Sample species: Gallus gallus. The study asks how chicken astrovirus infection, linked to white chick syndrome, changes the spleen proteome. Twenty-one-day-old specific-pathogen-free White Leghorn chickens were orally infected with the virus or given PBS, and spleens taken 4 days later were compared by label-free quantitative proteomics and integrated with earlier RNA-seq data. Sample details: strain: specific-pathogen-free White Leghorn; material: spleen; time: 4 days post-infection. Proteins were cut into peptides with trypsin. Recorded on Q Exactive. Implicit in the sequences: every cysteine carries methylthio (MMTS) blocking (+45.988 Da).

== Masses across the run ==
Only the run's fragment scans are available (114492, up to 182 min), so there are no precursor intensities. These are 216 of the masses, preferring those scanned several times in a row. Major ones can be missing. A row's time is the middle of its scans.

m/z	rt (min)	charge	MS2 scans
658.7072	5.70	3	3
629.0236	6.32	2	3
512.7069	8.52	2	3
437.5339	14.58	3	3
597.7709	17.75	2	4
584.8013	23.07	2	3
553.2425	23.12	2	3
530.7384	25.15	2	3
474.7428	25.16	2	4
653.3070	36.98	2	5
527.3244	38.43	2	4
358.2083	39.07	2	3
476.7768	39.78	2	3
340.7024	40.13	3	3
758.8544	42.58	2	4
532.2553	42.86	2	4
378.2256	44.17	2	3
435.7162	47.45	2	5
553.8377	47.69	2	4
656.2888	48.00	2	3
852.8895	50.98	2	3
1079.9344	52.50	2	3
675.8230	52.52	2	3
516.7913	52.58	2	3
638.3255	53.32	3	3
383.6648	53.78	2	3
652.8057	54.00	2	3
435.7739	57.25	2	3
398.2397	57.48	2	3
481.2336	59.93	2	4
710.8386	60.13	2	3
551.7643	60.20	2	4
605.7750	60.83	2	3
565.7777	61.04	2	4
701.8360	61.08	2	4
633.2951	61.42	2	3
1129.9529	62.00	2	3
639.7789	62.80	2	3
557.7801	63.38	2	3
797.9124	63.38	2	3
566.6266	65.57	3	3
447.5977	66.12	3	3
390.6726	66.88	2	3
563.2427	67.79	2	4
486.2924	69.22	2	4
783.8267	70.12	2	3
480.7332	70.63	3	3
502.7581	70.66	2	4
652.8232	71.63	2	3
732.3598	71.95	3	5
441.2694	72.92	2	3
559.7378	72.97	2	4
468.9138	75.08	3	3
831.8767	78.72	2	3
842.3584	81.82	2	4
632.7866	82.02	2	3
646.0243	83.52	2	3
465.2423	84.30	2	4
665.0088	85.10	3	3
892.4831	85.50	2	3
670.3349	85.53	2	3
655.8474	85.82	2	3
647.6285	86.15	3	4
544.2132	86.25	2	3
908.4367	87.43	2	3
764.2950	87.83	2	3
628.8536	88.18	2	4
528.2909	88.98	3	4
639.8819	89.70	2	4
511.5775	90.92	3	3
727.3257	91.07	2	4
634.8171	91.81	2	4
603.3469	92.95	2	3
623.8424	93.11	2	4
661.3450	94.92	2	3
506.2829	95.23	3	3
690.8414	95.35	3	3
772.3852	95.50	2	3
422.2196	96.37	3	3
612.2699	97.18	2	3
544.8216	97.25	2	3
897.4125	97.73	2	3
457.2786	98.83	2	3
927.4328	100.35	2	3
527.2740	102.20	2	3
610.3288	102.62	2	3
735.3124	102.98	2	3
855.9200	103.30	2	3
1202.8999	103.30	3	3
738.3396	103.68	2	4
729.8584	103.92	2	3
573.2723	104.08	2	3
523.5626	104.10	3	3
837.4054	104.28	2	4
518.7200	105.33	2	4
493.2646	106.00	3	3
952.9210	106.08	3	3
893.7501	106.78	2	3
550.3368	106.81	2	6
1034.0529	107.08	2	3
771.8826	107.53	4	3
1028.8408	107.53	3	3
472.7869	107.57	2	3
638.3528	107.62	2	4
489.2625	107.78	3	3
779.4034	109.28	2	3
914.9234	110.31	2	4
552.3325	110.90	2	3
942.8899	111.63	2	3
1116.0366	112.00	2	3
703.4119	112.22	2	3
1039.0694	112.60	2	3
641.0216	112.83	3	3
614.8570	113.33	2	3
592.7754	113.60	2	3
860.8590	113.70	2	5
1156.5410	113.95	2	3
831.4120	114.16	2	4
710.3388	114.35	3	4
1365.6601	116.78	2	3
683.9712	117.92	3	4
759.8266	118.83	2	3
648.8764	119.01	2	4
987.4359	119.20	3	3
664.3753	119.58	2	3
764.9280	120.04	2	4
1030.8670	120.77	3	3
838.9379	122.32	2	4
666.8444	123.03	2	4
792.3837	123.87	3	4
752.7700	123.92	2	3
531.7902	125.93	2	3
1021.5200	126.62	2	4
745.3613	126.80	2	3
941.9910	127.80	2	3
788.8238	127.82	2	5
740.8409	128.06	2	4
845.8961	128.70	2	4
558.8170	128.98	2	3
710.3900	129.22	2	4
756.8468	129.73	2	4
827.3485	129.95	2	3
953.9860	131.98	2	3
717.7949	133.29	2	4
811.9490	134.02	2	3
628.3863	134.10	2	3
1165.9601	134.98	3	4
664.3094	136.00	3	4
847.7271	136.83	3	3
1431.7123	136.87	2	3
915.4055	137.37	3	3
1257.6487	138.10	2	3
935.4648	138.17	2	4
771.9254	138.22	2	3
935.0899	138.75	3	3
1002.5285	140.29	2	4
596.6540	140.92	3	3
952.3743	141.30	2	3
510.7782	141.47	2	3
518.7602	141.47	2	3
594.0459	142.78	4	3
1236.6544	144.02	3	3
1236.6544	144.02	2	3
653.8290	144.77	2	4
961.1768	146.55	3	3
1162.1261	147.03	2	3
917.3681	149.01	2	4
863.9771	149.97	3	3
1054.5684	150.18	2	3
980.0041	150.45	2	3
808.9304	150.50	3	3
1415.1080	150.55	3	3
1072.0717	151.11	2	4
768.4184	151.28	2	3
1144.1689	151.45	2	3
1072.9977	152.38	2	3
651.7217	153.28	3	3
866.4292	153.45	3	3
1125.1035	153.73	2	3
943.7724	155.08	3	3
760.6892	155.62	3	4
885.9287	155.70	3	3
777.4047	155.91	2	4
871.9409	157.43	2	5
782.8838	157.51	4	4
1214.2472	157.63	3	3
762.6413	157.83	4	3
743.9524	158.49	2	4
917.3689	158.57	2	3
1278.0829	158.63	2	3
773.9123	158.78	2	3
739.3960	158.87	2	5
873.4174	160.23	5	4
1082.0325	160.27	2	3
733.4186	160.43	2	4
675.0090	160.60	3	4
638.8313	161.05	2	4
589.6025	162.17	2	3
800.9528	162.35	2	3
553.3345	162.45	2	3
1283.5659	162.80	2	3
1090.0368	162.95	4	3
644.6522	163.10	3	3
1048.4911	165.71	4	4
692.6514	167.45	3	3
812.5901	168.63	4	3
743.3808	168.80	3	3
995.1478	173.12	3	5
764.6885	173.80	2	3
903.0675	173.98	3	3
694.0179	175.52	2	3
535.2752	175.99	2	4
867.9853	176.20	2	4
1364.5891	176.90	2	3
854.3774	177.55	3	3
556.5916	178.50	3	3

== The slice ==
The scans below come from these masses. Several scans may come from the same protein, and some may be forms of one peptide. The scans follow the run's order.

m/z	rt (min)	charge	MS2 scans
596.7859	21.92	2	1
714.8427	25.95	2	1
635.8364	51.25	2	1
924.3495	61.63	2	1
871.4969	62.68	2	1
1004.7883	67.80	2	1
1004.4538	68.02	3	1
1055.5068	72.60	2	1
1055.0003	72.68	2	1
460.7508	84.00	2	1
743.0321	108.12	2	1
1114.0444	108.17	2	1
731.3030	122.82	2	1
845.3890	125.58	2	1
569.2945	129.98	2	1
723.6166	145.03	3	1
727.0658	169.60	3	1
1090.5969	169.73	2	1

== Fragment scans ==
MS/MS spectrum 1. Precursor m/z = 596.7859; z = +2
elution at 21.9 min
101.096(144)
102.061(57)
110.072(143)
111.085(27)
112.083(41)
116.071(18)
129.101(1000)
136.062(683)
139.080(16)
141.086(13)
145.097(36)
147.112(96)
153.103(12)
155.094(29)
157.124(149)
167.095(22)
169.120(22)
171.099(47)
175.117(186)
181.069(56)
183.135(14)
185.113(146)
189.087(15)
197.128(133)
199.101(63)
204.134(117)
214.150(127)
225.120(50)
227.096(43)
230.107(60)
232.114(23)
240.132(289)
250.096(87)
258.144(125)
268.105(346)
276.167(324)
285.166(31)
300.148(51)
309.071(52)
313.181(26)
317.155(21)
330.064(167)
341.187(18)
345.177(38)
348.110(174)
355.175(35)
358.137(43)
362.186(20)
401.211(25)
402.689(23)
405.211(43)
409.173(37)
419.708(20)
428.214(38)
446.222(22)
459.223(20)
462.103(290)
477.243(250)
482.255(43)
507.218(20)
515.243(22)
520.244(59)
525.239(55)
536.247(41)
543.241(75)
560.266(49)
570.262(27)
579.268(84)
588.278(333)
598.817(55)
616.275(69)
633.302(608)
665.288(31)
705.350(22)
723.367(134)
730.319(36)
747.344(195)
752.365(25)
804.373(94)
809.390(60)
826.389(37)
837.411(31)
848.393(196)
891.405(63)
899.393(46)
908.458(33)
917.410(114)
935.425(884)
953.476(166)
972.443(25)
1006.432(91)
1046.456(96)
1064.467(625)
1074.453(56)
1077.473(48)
Peptide call: KESTNPMETR (confidence 99%)
Assigned peaks: 175.12 (y1); 189.09 (int(ST)); 240.13 (b2-H2O); 258.14 (b2); 276.17 (y2); 317.16 (y5²⁺); 345.18 (b3); 405.21 (y3); 428.21 (b4-H2O); 446.22 (b4); 536.25 (y4); 543.24 (b5-NH3); 560.27 (b5); 616.28 (y5-NH3); 633.30 (y5); 730.32 (y6-NH3); 747.34 (y6); 848.39 (y7); 899.39 (b8-H2O); 917.41 (b8); 935.43 (y8); 1046.46 (y9-H2O); 1064.47 (y9)

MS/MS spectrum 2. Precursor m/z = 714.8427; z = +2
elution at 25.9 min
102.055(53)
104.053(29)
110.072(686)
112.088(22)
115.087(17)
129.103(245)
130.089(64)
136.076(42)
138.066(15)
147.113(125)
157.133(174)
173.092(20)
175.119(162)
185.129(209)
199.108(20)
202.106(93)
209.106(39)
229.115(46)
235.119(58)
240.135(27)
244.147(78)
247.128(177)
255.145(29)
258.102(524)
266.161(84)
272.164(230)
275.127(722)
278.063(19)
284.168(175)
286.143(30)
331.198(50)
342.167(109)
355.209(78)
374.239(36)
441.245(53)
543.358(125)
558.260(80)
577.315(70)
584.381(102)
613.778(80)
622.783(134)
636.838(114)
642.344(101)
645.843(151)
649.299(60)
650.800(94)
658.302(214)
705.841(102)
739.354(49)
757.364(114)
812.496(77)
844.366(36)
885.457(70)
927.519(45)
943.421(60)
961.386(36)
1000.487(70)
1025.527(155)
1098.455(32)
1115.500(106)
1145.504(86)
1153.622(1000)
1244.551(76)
Peptide call: LAEDDKDGVMAHK (confidence 99%)
Assigned peaks: 102.06 (imm(E)); 104.05 (imm(M)); 110.07 (imm(H)); 129.10 (y1-H2O); 147.11 (y1); 157.13 (a2); 185.13 (b2); 266.16 (y2-H2O); 284.17 (y2); 355.21 (y3); 558.26 (y10²⁺); 613.78 (y11-H2O²⁺); 622.78 (y11²⁺); 642.34 (y6); 649.30 (y12-H2O²⁺); 658.30 (y12²⁺); 705.84 (p-H2O²⁺); 739.35 (y7-H2O); 757.36 (y7); 844.37 (b8); 885.46 (y8); 943.42 (b9); 1000.49 (y9); 1115.50 (y10); 1145.50 (b11); 1244.55 (y11)

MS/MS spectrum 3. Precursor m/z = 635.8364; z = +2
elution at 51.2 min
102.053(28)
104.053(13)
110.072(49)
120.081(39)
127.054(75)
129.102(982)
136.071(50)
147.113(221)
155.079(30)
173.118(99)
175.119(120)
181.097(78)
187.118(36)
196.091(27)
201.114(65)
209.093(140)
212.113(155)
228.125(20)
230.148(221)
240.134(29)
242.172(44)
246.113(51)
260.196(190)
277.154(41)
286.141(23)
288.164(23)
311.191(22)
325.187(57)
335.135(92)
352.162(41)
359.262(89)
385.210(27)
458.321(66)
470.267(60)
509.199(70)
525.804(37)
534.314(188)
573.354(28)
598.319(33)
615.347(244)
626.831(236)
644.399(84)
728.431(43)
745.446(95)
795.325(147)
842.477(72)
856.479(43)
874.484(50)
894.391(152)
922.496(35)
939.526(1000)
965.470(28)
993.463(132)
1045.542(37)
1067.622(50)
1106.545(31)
Peptide call: QPGNETADVVLK (confidence 99%)
Assigned peaks: 102.05 (imm(E)); 129.10 (y1-H2O); 147.11 (y1); 209.09 (b2-NH3); 260.20 (y2); 286.14 (int(ADV)); 359.26 (y3); 385.21 (int(ADVV)); 509.20 (b5-NH3); 573.35 (y5); 626.83 (p-H2O²⁺); 644.40 (y6); 728.43 (y7-NH3); 745.45 (y7); 795.33 (b8-H2O); 856.48 (y8-H2O); 874.48 (y8); 894.39 (b9-H2O); 993.46 (b10-H2O); 1045.54 (y10); 1106.55 (b11-H2O)

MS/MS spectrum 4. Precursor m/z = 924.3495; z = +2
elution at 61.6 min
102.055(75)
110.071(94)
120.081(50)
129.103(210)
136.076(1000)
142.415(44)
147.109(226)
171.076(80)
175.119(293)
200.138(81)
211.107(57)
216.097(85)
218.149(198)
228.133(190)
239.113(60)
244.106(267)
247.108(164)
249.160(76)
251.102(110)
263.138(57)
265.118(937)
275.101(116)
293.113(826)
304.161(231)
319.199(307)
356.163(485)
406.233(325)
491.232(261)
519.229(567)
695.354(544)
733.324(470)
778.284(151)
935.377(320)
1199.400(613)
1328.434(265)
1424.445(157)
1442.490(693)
Peptide call: EYINECDSDYHEER (confidence 99%)
Assigned peaks: 102.06 (a1); 110.07 (imm(H)); 136.08 (imm(Y)); 175.12 (y1); 200.14 (int(IN-CO)); 228.13 (int(IN)); 265.12 (a2); 275.10 (b2-H2O); 293.11 (b2); 304.16 (y2); 733.32 (y5); 778.28 (y12²⁺); 935.38 (y7); 1199.40 (y9); 1328.43 (y10); 1442.49 (y11)

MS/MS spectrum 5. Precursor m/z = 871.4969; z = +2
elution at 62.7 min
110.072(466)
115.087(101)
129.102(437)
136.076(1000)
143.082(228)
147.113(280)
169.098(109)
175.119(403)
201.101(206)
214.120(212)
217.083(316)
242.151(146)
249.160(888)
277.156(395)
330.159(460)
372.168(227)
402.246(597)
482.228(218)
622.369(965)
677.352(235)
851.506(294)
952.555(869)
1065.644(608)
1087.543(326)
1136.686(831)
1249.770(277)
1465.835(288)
Peptide call: YISELAITTKPHQIK (confidence 99%)
Assigned peaks: 110.07 (imm(H)); 129.10 (y1-H2O); 136.08 (imm(Y)); 147.11 (y1); 217.08 (int(SE)); 242.15 (int(QI)); 249.16 (a2); 277.16 (b2); 622.37 (y5); 677.35 (b6); 851.51 (y7); 952.56 (y8); 1065.64 (y9); 1136.69 (y10); 1249.77 (y11); 1465.84 (y13)

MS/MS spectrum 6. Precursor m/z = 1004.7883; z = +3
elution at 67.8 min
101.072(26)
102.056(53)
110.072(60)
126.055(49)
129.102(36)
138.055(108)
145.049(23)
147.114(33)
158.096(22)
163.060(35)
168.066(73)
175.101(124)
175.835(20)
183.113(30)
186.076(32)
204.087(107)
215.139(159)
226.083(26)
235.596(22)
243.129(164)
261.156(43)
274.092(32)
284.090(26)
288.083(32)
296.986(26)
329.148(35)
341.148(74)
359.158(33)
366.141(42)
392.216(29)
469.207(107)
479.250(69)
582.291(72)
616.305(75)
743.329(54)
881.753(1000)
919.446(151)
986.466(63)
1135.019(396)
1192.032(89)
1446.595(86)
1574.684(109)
Peptide call: LEGDDVNPENQIIQNEQSENEHSGSTK via the M+1 peak (confidence 90%)
Assigned peaks: 101.07 (imm(Q)); 102.06 (imm(E)); 110.07 (imm(H)); 129.10 (y1-H2O); 147.11 (y1); 215.14 (a2); 243.13 (b2); 288.08 (int(GDD)); 329.15 (int(DVN)); 341.15 (int(NPE)); 392.22 (y4); 469.21 (int(PENQ)); 479.25 (y5); 582.29 (int(PENQI)); 616.31 (y6); 743.33 (b7); 1135.02 (y20²⁺); 1192.03 (y21²⁺); 1446.60 (y13); 1574.68 (y14)

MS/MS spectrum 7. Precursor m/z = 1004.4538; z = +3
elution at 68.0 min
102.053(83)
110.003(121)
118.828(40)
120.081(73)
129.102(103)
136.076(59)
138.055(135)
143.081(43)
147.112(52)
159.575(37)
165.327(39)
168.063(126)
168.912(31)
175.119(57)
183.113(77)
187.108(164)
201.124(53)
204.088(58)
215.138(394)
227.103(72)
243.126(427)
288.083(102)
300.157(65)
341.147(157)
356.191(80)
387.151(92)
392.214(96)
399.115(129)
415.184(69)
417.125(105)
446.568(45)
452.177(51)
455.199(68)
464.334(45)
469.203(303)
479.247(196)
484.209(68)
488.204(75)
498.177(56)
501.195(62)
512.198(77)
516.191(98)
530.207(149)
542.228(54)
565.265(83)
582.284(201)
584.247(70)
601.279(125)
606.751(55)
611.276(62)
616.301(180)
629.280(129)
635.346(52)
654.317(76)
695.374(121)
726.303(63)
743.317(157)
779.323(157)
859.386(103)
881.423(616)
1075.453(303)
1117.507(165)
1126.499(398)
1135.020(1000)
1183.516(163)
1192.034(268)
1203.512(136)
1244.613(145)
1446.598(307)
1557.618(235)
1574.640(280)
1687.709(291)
Peptide call: LEGDDVNPENQIIQNEQSENEHSGSTK (confidence 99%)
Assigned peaks: 102.05 (imm(E)); 129.10 (y1-H2O); 147.11 (y1); 215.14 (a2); 227.10 (int(PE)); 288.08 (int(GDD)); 300.16 (b3); 341.15 (int(NPE)); 356.19 (int(NQI)); 387.15 (int(GDDV)); 392.21 (y4); 415.18 (b4); 417.13 (int(EGDD)); 469.20 (int(PENQ)); 479.25 (y5); 512.20 (b5-H2O); 530.21 (b5); 582.28 (int(PENQI)); 601.28 (a6); 611.28 (b6-H2O); 616.30 (y6); 629.28 (b6); 695.37 (int(PENQII)); 726.30 (b7-NH3); 743.32 (b7); 779.32 (y14-NH3²⁺); 859.39 (y8); 1075.45 (y10); 1126.50 (y20-NH3²⁺); 1135.02 (y20²⁺); 1183.52 (y21-NH3²⁺); 1192.03 (y21²⁺); 1203.51 (y11); 1446.60 (y13); 1557.62 (y14-NH3); 1574.64 (y14)

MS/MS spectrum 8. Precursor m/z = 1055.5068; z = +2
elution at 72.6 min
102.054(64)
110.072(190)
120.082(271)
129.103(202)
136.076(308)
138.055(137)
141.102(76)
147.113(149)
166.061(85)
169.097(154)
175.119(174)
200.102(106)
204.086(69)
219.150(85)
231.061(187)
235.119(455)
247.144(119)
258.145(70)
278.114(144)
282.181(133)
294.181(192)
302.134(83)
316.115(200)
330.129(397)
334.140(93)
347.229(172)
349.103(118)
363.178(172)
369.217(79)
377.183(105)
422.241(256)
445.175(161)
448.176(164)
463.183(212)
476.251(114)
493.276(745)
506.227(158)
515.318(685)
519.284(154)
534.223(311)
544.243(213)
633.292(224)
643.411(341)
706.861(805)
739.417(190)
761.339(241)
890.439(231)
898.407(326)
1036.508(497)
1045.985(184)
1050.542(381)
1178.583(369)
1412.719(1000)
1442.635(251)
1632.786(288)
Peptide call: DDVFGYPHQYEDKPALSK via the M+1 peak (confidence 99%)
Assigned peaks: 102.05 (imm(E)); 110.07 (imm(H)); 120.08 (imm(F)); 129.10 (y1-H2O); 136.08 (imm(Y)); 141.10 (int(PA-CO)); 147.11 (y1); 169.10 (int(PA)); 219.15 (int(VF-CO)); 231.06 (b2); 235.12 (int(PH)); 247.14 (int(VF)); 282.18 (int(PAL)); 302.13 (a3); 330.13 (b3); 347.23 (y3); 363.18 (int(PHQ)); 506.23 (a5); 515.32 (y5); 534.22 (b5); 643.41 (y6); 706.86 (y12²⁺); 890.44 (y15²⁺); 1045.99 (p-H2O²⁺); 1050.54 (y9); 1412.72 (y12); 1632.79 (y14)

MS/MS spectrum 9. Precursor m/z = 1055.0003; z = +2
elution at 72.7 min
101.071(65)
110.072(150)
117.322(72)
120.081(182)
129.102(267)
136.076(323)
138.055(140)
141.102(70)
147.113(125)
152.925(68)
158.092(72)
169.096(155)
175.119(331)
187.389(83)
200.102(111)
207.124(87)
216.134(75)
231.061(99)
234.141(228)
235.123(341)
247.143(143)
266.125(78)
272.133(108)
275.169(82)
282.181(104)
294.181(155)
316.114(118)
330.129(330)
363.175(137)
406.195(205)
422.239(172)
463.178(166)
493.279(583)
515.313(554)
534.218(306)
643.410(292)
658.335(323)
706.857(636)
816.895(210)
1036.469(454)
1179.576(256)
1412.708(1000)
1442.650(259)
Peptide call: DDVFGYPHQYEDKPALSK (confidence 99%)
Assigned peaks: 101.07 (imm(Q)); 110.07 (imm(H)); 120.08 (imm(F)); 129.10 (y1-H2O); 136.08 (imm(Y)); 141.10 (int(PA-CO)); 147.11 (y1); 169.10 (int(PA)); 216.13 (y2-H2O); 231.06 (b2); 234.14 (y2); 247.14 (int(VF)); 266.13 (int(HQ)); 282.18 (int(PAL)); 330.13 (b3); 363.18 (int(PHQ)); 515.31 (y5); 534.22 (b5); 643.41 (y6); 658.34 (y11²⁺); 706.86 (y12²⁺); 816.90 (y14²⁺); 1412.71 (y12)

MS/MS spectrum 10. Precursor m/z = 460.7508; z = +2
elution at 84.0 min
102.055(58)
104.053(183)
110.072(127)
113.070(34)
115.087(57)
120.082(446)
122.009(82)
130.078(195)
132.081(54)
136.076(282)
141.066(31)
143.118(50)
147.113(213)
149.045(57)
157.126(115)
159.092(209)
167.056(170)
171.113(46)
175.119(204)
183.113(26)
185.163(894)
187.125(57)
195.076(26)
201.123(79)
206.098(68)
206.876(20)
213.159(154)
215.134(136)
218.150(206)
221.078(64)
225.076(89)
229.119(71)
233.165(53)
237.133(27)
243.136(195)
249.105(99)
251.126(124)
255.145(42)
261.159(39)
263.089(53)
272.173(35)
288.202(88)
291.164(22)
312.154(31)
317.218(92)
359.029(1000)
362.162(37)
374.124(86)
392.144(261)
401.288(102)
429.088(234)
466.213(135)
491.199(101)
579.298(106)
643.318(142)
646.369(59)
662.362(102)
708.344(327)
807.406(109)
Peptide call: LVELCVAK (confidence 99%)
Assigned peaks: 102.06 (imm(E)); 147.11 (y1); 185.16 (a2); 201.12 (y2-NH3); 213.16 (b2); 218.15 (y2); 317.22 (y3); 466.21 (y4); 491.20 (int(VELC)); 579.30 (y5); 708.34 (y6); 807.41 (y7)

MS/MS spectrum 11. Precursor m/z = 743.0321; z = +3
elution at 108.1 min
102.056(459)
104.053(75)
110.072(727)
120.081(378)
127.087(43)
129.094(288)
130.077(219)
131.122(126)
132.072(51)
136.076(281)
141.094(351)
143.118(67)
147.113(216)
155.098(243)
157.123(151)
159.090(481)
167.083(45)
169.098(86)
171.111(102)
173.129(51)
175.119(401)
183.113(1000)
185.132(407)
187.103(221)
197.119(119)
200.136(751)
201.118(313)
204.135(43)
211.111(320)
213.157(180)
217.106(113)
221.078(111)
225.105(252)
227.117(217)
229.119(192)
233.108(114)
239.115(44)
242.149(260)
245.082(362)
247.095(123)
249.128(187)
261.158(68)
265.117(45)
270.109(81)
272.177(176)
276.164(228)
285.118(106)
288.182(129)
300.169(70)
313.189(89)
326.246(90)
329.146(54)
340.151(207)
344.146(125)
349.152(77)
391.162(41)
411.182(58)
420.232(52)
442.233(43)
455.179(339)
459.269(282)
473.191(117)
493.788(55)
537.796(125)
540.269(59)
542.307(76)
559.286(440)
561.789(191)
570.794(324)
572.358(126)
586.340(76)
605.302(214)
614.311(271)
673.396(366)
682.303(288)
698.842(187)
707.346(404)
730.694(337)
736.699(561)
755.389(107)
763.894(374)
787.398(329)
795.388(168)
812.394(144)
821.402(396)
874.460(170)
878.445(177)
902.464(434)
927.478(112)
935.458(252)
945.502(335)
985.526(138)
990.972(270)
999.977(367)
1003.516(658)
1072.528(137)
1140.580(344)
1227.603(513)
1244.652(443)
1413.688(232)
Peptide call: QVEDLDIWSHTNDTIGQVR via the M+1 peak (confidence 98%)
Assigned peaks: 102.06 (imm(E)); 110.07 (imm(H)); 143.12 (int(IG-CO)); 159.09 (imm(W)); 171.11 (int(IG)); 175.12 (y1); 200.14 (a2); 211.11 (b2-NH3); 229.12 (int(VE)); 239.12 (int(HT)); 272.18 (int(IW-CO)); 300.17 (int(IW)); 340.15 (b3-NH3); 344.15 (int(VED)); 442.23 (y4-NH3); 455.18 (b4-NH3); 459.27 (y4); 473.19 (int(EDLD)); 561.79 (y10-H2O²⁺); 570.79 (y10²⁺); 572.36 (y5); 605.30 (y11-H2O²⁺); 614.31 (y11²⁺); 673.40 (y6); 682.30 (b6-H2O); 698.84 (y12-NH3²⁺); 707.35 (y12²⁺); 736.70 (p-H2O³⁺); 755.39 (y13-NH3²⁺); 763.89 (y13²⁺); 795.39 (b7-H2O); 812.39 (y14-H2O²⁺); 821.40 (y14²⁺); 902.46 (y8); 935.46 (y16²⁺); 985.53 (y9-H2O); 990.97 (y17-H2O²⁺); 999.98 (y17²⁺); 1003.52 (y9); 1140.58 (y10); 1227.60 (y11); 1413.69 (y12)

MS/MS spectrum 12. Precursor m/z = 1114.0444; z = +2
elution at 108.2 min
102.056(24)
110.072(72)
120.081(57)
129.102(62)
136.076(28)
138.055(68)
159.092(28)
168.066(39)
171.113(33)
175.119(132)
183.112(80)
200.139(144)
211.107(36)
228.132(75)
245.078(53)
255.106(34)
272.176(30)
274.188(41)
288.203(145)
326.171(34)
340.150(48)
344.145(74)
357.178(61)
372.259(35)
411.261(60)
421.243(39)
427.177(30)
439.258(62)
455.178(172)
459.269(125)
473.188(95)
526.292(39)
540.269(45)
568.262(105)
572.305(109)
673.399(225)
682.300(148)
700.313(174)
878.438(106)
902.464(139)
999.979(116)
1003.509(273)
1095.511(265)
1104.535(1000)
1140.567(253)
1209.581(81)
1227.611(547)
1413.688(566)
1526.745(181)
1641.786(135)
Peptide call: QVEDLDIWSHTNDTIGQVR via the M+1 peak (confidence 99%)
Assigned peaks: 102.06 (imm(E)); 110.07 (imm(H)); 159.09 (imm(W)); 171.11 (int(IG)); 175.12 (y1); 200.14 (a2); 211.11 (b2-NH3); 228.13 (b2); 245.08 (int(ED)); 274.19 (y2); 340.15 (b3-NH3); 344.15 (int(VED)); 357.18 (b3); 455.18 (b4-NH3); 459.27 (y4); 473.19 (int(EDLD)); 568.26 (b5-NH3); 673.40 (y6); 682.30 (b6-H2O); 700.31 (b6); 902.46 (y8); 999.98 (y17²⁺); 1003.51 (y9); 1104.54 (p-H2O²⁺); 1140.57 (y10); 1209.58 (y11-H2O); 1227.61 (y11); 1413.69 (y12); 1526.75 (y13); 1641.79 (y14)

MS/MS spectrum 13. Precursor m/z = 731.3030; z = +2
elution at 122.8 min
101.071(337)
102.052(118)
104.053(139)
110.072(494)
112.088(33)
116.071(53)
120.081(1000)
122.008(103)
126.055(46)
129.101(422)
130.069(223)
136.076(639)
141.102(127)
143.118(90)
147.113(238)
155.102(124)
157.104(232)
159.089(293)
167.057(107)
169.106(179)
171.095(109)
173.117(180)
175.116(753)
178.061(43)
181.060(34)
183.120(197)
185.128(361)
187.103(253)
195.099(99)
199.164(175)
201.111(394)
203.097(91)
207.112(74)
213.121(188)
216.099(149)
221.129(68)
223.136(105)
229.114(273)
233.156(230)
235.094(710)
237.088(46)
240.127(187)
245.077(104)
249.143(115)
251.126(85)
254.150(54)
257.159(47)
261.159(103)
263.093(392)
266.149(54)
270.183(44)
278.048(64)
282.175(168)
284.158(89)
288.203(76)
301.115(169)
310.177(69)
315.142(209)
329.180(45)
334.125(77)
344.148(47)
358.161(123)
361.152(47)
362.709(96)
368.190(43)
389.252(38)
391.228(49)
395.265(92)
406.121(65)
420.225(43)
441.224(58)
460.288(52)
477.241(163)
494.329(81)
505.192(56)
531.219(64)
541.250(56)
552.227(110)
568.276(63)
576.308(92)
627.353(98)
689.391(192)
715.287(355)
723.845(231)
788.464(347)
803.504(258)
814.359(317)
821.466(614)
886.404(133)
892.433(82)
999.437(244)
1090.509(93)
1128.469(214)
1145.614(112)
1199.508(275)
Peptide call: CLAENAVYLCDR (confidence 99%)
Assigned peaks: 112.09 (imm(R-NH3)); 122.01 (a1); 136.08 (imm(Y)); 175.12 (y1); 235.09 (a2); 245.08 (b2-H2O); 263.09 (b2); 334.13 (b3); 552.23 (y4); 715.29 (y5); 814.36 (y6); 999.44 (y8); 1128.47 (y9); 1199.51 (y10)

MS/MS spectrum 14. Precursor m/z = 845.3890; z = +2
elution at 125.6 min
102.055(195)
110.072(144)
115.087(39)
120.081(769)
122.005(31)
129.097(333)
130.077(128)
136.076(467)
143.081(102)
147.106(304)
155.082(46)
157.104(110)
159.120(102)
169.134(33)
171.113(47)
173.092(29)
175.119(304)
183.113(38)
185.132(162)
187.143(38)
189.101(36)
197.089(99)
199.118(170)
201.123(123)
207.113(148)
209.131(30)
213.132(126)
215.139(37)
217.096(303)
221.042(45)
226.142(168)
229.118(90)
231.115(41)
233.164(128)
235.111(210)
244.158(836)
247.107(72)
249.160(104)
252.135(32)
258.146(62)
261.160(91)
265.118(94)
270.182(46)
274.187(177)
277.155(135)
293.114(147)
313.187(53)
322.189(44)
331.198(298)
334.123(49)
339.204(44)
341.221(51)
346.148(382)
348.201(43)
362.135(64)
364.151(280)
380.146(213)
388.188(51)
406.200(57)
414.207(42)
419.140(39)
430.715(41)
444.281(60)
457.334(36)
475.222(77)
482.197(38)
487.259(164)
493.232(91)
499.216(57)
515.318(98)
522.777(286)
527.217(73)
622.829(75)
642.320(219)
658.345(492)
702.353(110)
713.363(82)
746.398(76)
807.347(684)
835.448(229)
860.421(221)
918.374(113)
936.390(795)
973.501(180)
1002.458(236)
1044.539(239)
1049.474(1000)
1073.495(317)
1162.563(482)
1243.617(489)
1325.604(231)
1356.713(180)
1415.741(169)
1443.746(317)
Peptide call: FSEYLLECPSAEVR via the M+1 peak (confidence 99%)
Assigned peaks: 102.06 (imm(E)); 120.08 (imm(F)); 136.08 (imm(Y)); 175.12 (y1); 207.11 (a2); 217.10 (b2-H2O); 235.11 (b2); 274.19 (y2); 362.14 (int(SEY-H2O)); 364.15 (b3); 380.15 (int(SEY)); 388.19 (int(EYL-H2O)); 406.20 (int(EYL)); 493.23 (int(SEYL)); 499.22 (a4); 527.22 (b4); 658.35 (y6); 807.35 (y7); 918.37 (y8-H2O); 936.39 (y8); 1049.47 (y9); 1162.56 (y10); 1325.60 (y11)

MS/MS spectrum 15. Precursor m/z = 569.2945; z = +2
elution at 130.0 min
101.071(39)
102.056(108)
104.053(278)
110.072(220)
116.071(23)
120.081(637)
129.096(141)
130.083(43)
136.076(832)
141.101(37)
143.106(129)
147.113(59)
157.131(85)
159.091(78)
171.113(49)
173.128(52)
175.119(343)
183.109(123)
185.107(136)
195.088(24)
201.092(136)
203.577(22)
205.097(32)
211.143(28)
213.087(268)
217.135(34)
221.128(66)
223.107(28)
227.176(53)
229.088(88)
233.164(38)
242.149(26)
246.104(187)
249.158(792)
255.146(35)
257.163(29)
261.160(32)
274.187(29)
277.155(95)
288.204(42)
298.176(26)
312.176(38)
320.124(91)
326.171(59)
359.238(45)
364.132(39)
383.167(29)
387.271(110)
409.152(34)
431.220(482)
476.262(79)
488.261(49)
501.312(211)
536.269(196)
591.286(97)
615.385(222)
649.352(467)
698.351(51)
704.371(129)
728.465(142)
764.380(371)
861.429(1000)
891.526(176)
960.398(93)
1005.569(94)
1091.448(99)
Peptide call: YIPDICVIR (confidence 99%)
Assigned peaks: 136.08 (imm(Y)); 175.12 (y1); 211.14 (int(IP)); 213.09 (int(PD)); 249.16 (a2); 277.16 (b2); 288.20 (y2); 326.17 (int(IPD)); 387.27 (y3); 431.22 (y7²⁺); 536.27 (y4); 649.35 (y5); 764.38 (y6); 861.43 (y7)

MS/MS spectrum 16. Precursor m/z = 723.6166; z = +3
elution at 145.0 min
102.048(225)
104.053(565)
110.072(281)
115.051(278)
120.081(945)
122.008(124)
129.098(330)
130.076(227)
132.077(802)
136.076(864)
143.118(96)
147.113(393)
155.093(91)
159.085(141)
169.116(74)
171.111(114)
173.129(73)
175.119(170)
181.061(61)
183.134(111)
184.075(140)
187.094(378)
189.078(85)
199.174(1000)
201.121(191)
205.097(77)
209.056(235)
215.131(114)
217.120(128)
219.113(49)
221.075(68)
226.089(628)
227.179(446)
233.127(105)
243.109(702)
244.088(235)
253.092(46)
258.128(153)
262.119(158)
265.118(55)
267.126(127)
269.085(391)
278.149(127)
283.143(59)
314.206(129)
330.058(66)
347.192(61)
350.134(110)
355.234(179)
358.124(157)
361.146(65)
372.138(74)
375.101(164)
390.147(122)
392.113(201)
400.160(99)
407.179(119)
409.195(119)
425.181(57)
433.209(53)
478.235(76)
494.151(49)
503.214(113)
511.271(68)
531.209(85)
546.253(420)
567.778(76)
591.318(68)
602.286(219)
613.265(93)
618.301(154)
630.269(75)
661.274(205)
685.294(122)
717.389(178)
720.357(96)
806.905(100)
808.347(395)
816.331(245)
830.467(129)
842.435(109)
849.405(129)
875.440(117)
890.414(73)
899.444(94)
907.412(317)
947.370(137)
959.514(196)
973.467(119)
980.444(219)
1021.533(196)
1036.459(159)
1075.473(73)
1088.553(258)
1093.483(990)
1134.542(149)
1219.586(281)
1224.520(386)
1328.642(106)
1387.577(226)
Peptide call: NQCFGGEYMGEVFDHMMK (confidence 99%)
Assigned peaks: 104.05 (imm(M)); 110.07 (imm(H)); 120.08 (imm(F)); 136.08 (imm(Y)); 147.11 (y1); 205.10 (y3²⁺); 243.11 (b2); 262.12 (int(FGG)); 265.12 (y4-NH3²⁺); 278.15 (y2); 350.13 (int(GEY)); 392.11 (b3); 400.16 (int(FDH)); 409.20 (y3); 433.21 (int(GEVF)); 546.25 (y4); 661.27 (y5); 685.29 (y11-H2O²⁺); 808.35 (y6); 907.41 (y7); 1036.46 (y8); 1075.47 (y9-H2O); 1093.48 (y9); 1224.52 (y10); 1387.58 (y11)

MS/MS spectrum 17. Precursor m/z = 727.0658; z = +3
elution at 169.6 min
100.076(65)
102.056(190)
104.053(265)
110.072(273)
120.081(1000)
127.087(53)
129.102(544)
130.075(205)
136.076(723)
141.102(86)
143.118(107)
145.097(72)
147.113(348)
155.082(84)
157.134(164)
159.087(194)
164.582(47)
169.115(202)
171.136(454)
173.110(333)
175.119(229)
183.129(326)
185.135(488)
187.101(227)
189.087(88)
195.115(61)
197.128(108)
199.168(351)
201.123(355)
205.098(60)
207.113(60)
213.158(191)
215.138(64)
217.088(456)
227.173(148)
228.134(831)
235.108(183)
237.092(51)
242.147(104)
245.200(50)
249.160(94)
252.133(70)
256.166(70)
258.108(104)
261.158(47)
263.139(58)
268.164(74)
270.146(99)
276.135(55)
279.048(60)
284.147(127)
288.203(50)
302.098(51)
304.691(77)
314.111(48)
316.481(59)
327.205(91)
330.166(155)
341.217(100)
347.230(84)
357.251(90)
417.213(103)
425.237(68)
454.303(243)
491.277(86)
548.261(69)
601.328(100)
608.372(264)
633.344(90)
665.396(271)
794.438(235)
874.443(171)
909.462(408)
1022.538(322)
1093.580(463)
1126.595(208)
Peptide call: LNVPATFMLVALDEGPGPPIK (confidence 99%)
Assigned peaks: 102.06 (imm(E)); 104.05 (imm(M)); 120.08 (imm(F)); 129.10 (y1-H2O); 147.11 (y1); 228.13 (b2); 252.13 (int(PGP)); 256.17 (y5²⁺); 268.16 (int(VPA)); 270.15 (int(PAT)); 302.10 (int(DEG)); 304.69 (y6²⁺); 327.21 (b3); 357.25 (y3); 417.21 (int(PATF)); 454.30 (y4); 608.37 (y6); 665.40 (y7); 794.44 (y8); 874.44 (b8); 909.46 (y9); 1022.54 (y10); 1093.58 (y11)

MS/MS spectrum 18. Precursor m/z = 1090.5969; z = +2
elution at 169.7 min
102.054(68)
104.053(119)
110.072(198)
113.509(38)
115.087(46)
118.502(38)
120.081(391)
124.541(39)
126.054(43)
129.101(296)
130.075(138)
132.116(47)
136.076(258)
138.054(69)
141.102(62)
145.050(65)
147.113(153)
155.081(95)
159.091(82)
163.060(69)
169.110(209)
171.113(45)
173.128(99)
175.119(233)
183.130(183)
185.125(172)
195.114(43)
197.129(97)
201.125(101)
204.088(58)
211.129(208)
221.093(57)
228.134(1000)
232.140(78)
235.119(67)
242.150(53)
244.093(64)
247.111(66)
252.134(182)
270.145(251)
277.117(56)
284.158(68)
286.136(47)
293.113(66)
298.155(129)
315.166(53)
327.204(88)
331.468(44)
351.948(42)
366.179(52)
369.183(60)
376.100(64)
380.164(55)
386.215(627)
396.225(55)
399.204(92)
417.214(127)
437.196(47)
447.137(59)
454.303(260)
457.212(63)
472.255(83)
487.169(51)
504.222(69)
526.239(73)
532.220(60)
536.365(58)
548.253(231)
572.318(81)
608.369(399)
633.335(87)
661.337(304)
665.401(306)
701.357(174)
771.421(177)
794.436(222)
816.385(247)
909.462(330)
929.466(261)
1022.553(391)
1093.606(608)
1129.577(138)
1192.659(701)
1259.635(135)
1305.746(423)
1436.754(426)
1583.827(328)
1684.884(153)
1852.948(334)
Peptide call: LNVPATFMLVALDEGPGPPIK via the M+1 peak (confidence 99%)
Assigned peaks: 102.05 (imm(E)); 104.05 (imm(M)); 120.08 (imm(F)); 129.10 (y1-H2O); 147.11 (y1); 155.08 (int(GP)); 171.11 (int(VA)); 195.11 (int(PP)); 197.13 (int(VP)); 228.13 (b2); 252.13 (int(PGP)); 270.15 (int(PAT)); 327.20 (b3); 380.16 (int(TFM)); 417.21 (int(PATF)); 454.30 (y4); 548.25 (int(PATFM)); 608.37 (y6); 661.34 (int(PATFML)); 665.40 (y7); 794.44 (y8); 909.46 (y9); 1022.55 (y10); 1093.61 (y11); 1192.66 (y12); 1305.75 (y13); 1436.75 (y14); 1583.83 (y15); 1684.88 (y16)

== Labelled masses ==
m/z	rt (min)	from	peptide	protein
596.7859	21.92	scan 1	KESTNPMETR	PICALML
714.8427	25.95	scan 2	LAEDDKDGVMAHK	USP9
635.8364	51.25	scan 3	QPGNETADVVLK	PICALML
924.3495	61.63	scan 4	EYINECDSDYHEER	USP9
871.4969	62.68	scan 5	YISELAITTKPHQIK	USP9
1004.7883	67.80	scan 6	LEGDDVNPENQIIQNEQSENEHSGSTK via the M+1 peak	USP9
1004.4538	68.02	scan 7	LEGDDVNPENQIIQNEQSENEHSGSTK	USP9
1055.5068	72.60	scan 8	DDVFGYPHQYEDKPALSK via the M+1 peak	USP9
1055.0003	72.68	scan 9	DDVFGYPHQYEDKPALSK	USP9
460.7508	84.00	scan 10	LVELCVAK	USP9
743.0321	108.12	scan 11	QVEDLDIWSHTNDTIGQVR via the M+1 peak	USP9
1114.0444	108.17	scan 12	QVEDLDIWSHTNDTIGQVR via the M+1 peak	USP9
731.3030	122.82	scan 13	CLAENAVYLCDR	USP9
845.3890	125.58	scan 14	FSEYLLECPSAEVR via the M+1 peak	USP9
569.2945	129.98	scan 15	YIPDICVIR	USP9
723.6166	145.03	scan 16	NQCFGGEYMGEVFDHMMK	USP9
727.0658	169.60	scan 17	LNVPATFMLVALDEGPGPPIK	USP9
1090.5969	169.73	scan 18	LNVPATFMLVALDEGPGPPIK via the M+1 peak	USP9

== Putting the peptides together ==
- Scans 1 and 3: 2 peptides of Prefoldin subunit 3 (PICALML, A0A8V0YTK5). These scans cover residues 102-113 and 157-166 of its 259 residues.
- Scans 2, 4, 5, 6, 7, 8, 9, 10, 11, 12, 13, 14, 15, 16, 17 and 18: 12 peptides of ubiquitinyl hydrolase 1 (USP9, E1BWJ5). These scans cover residues 155-162, 494-506, 683-694, 859-872, 898-916, 1232-1240, 1615-1632, 1835-1861, 1917-1934, 1967-1981, 2099-2112 and 2198-2218 of its 2552 residues.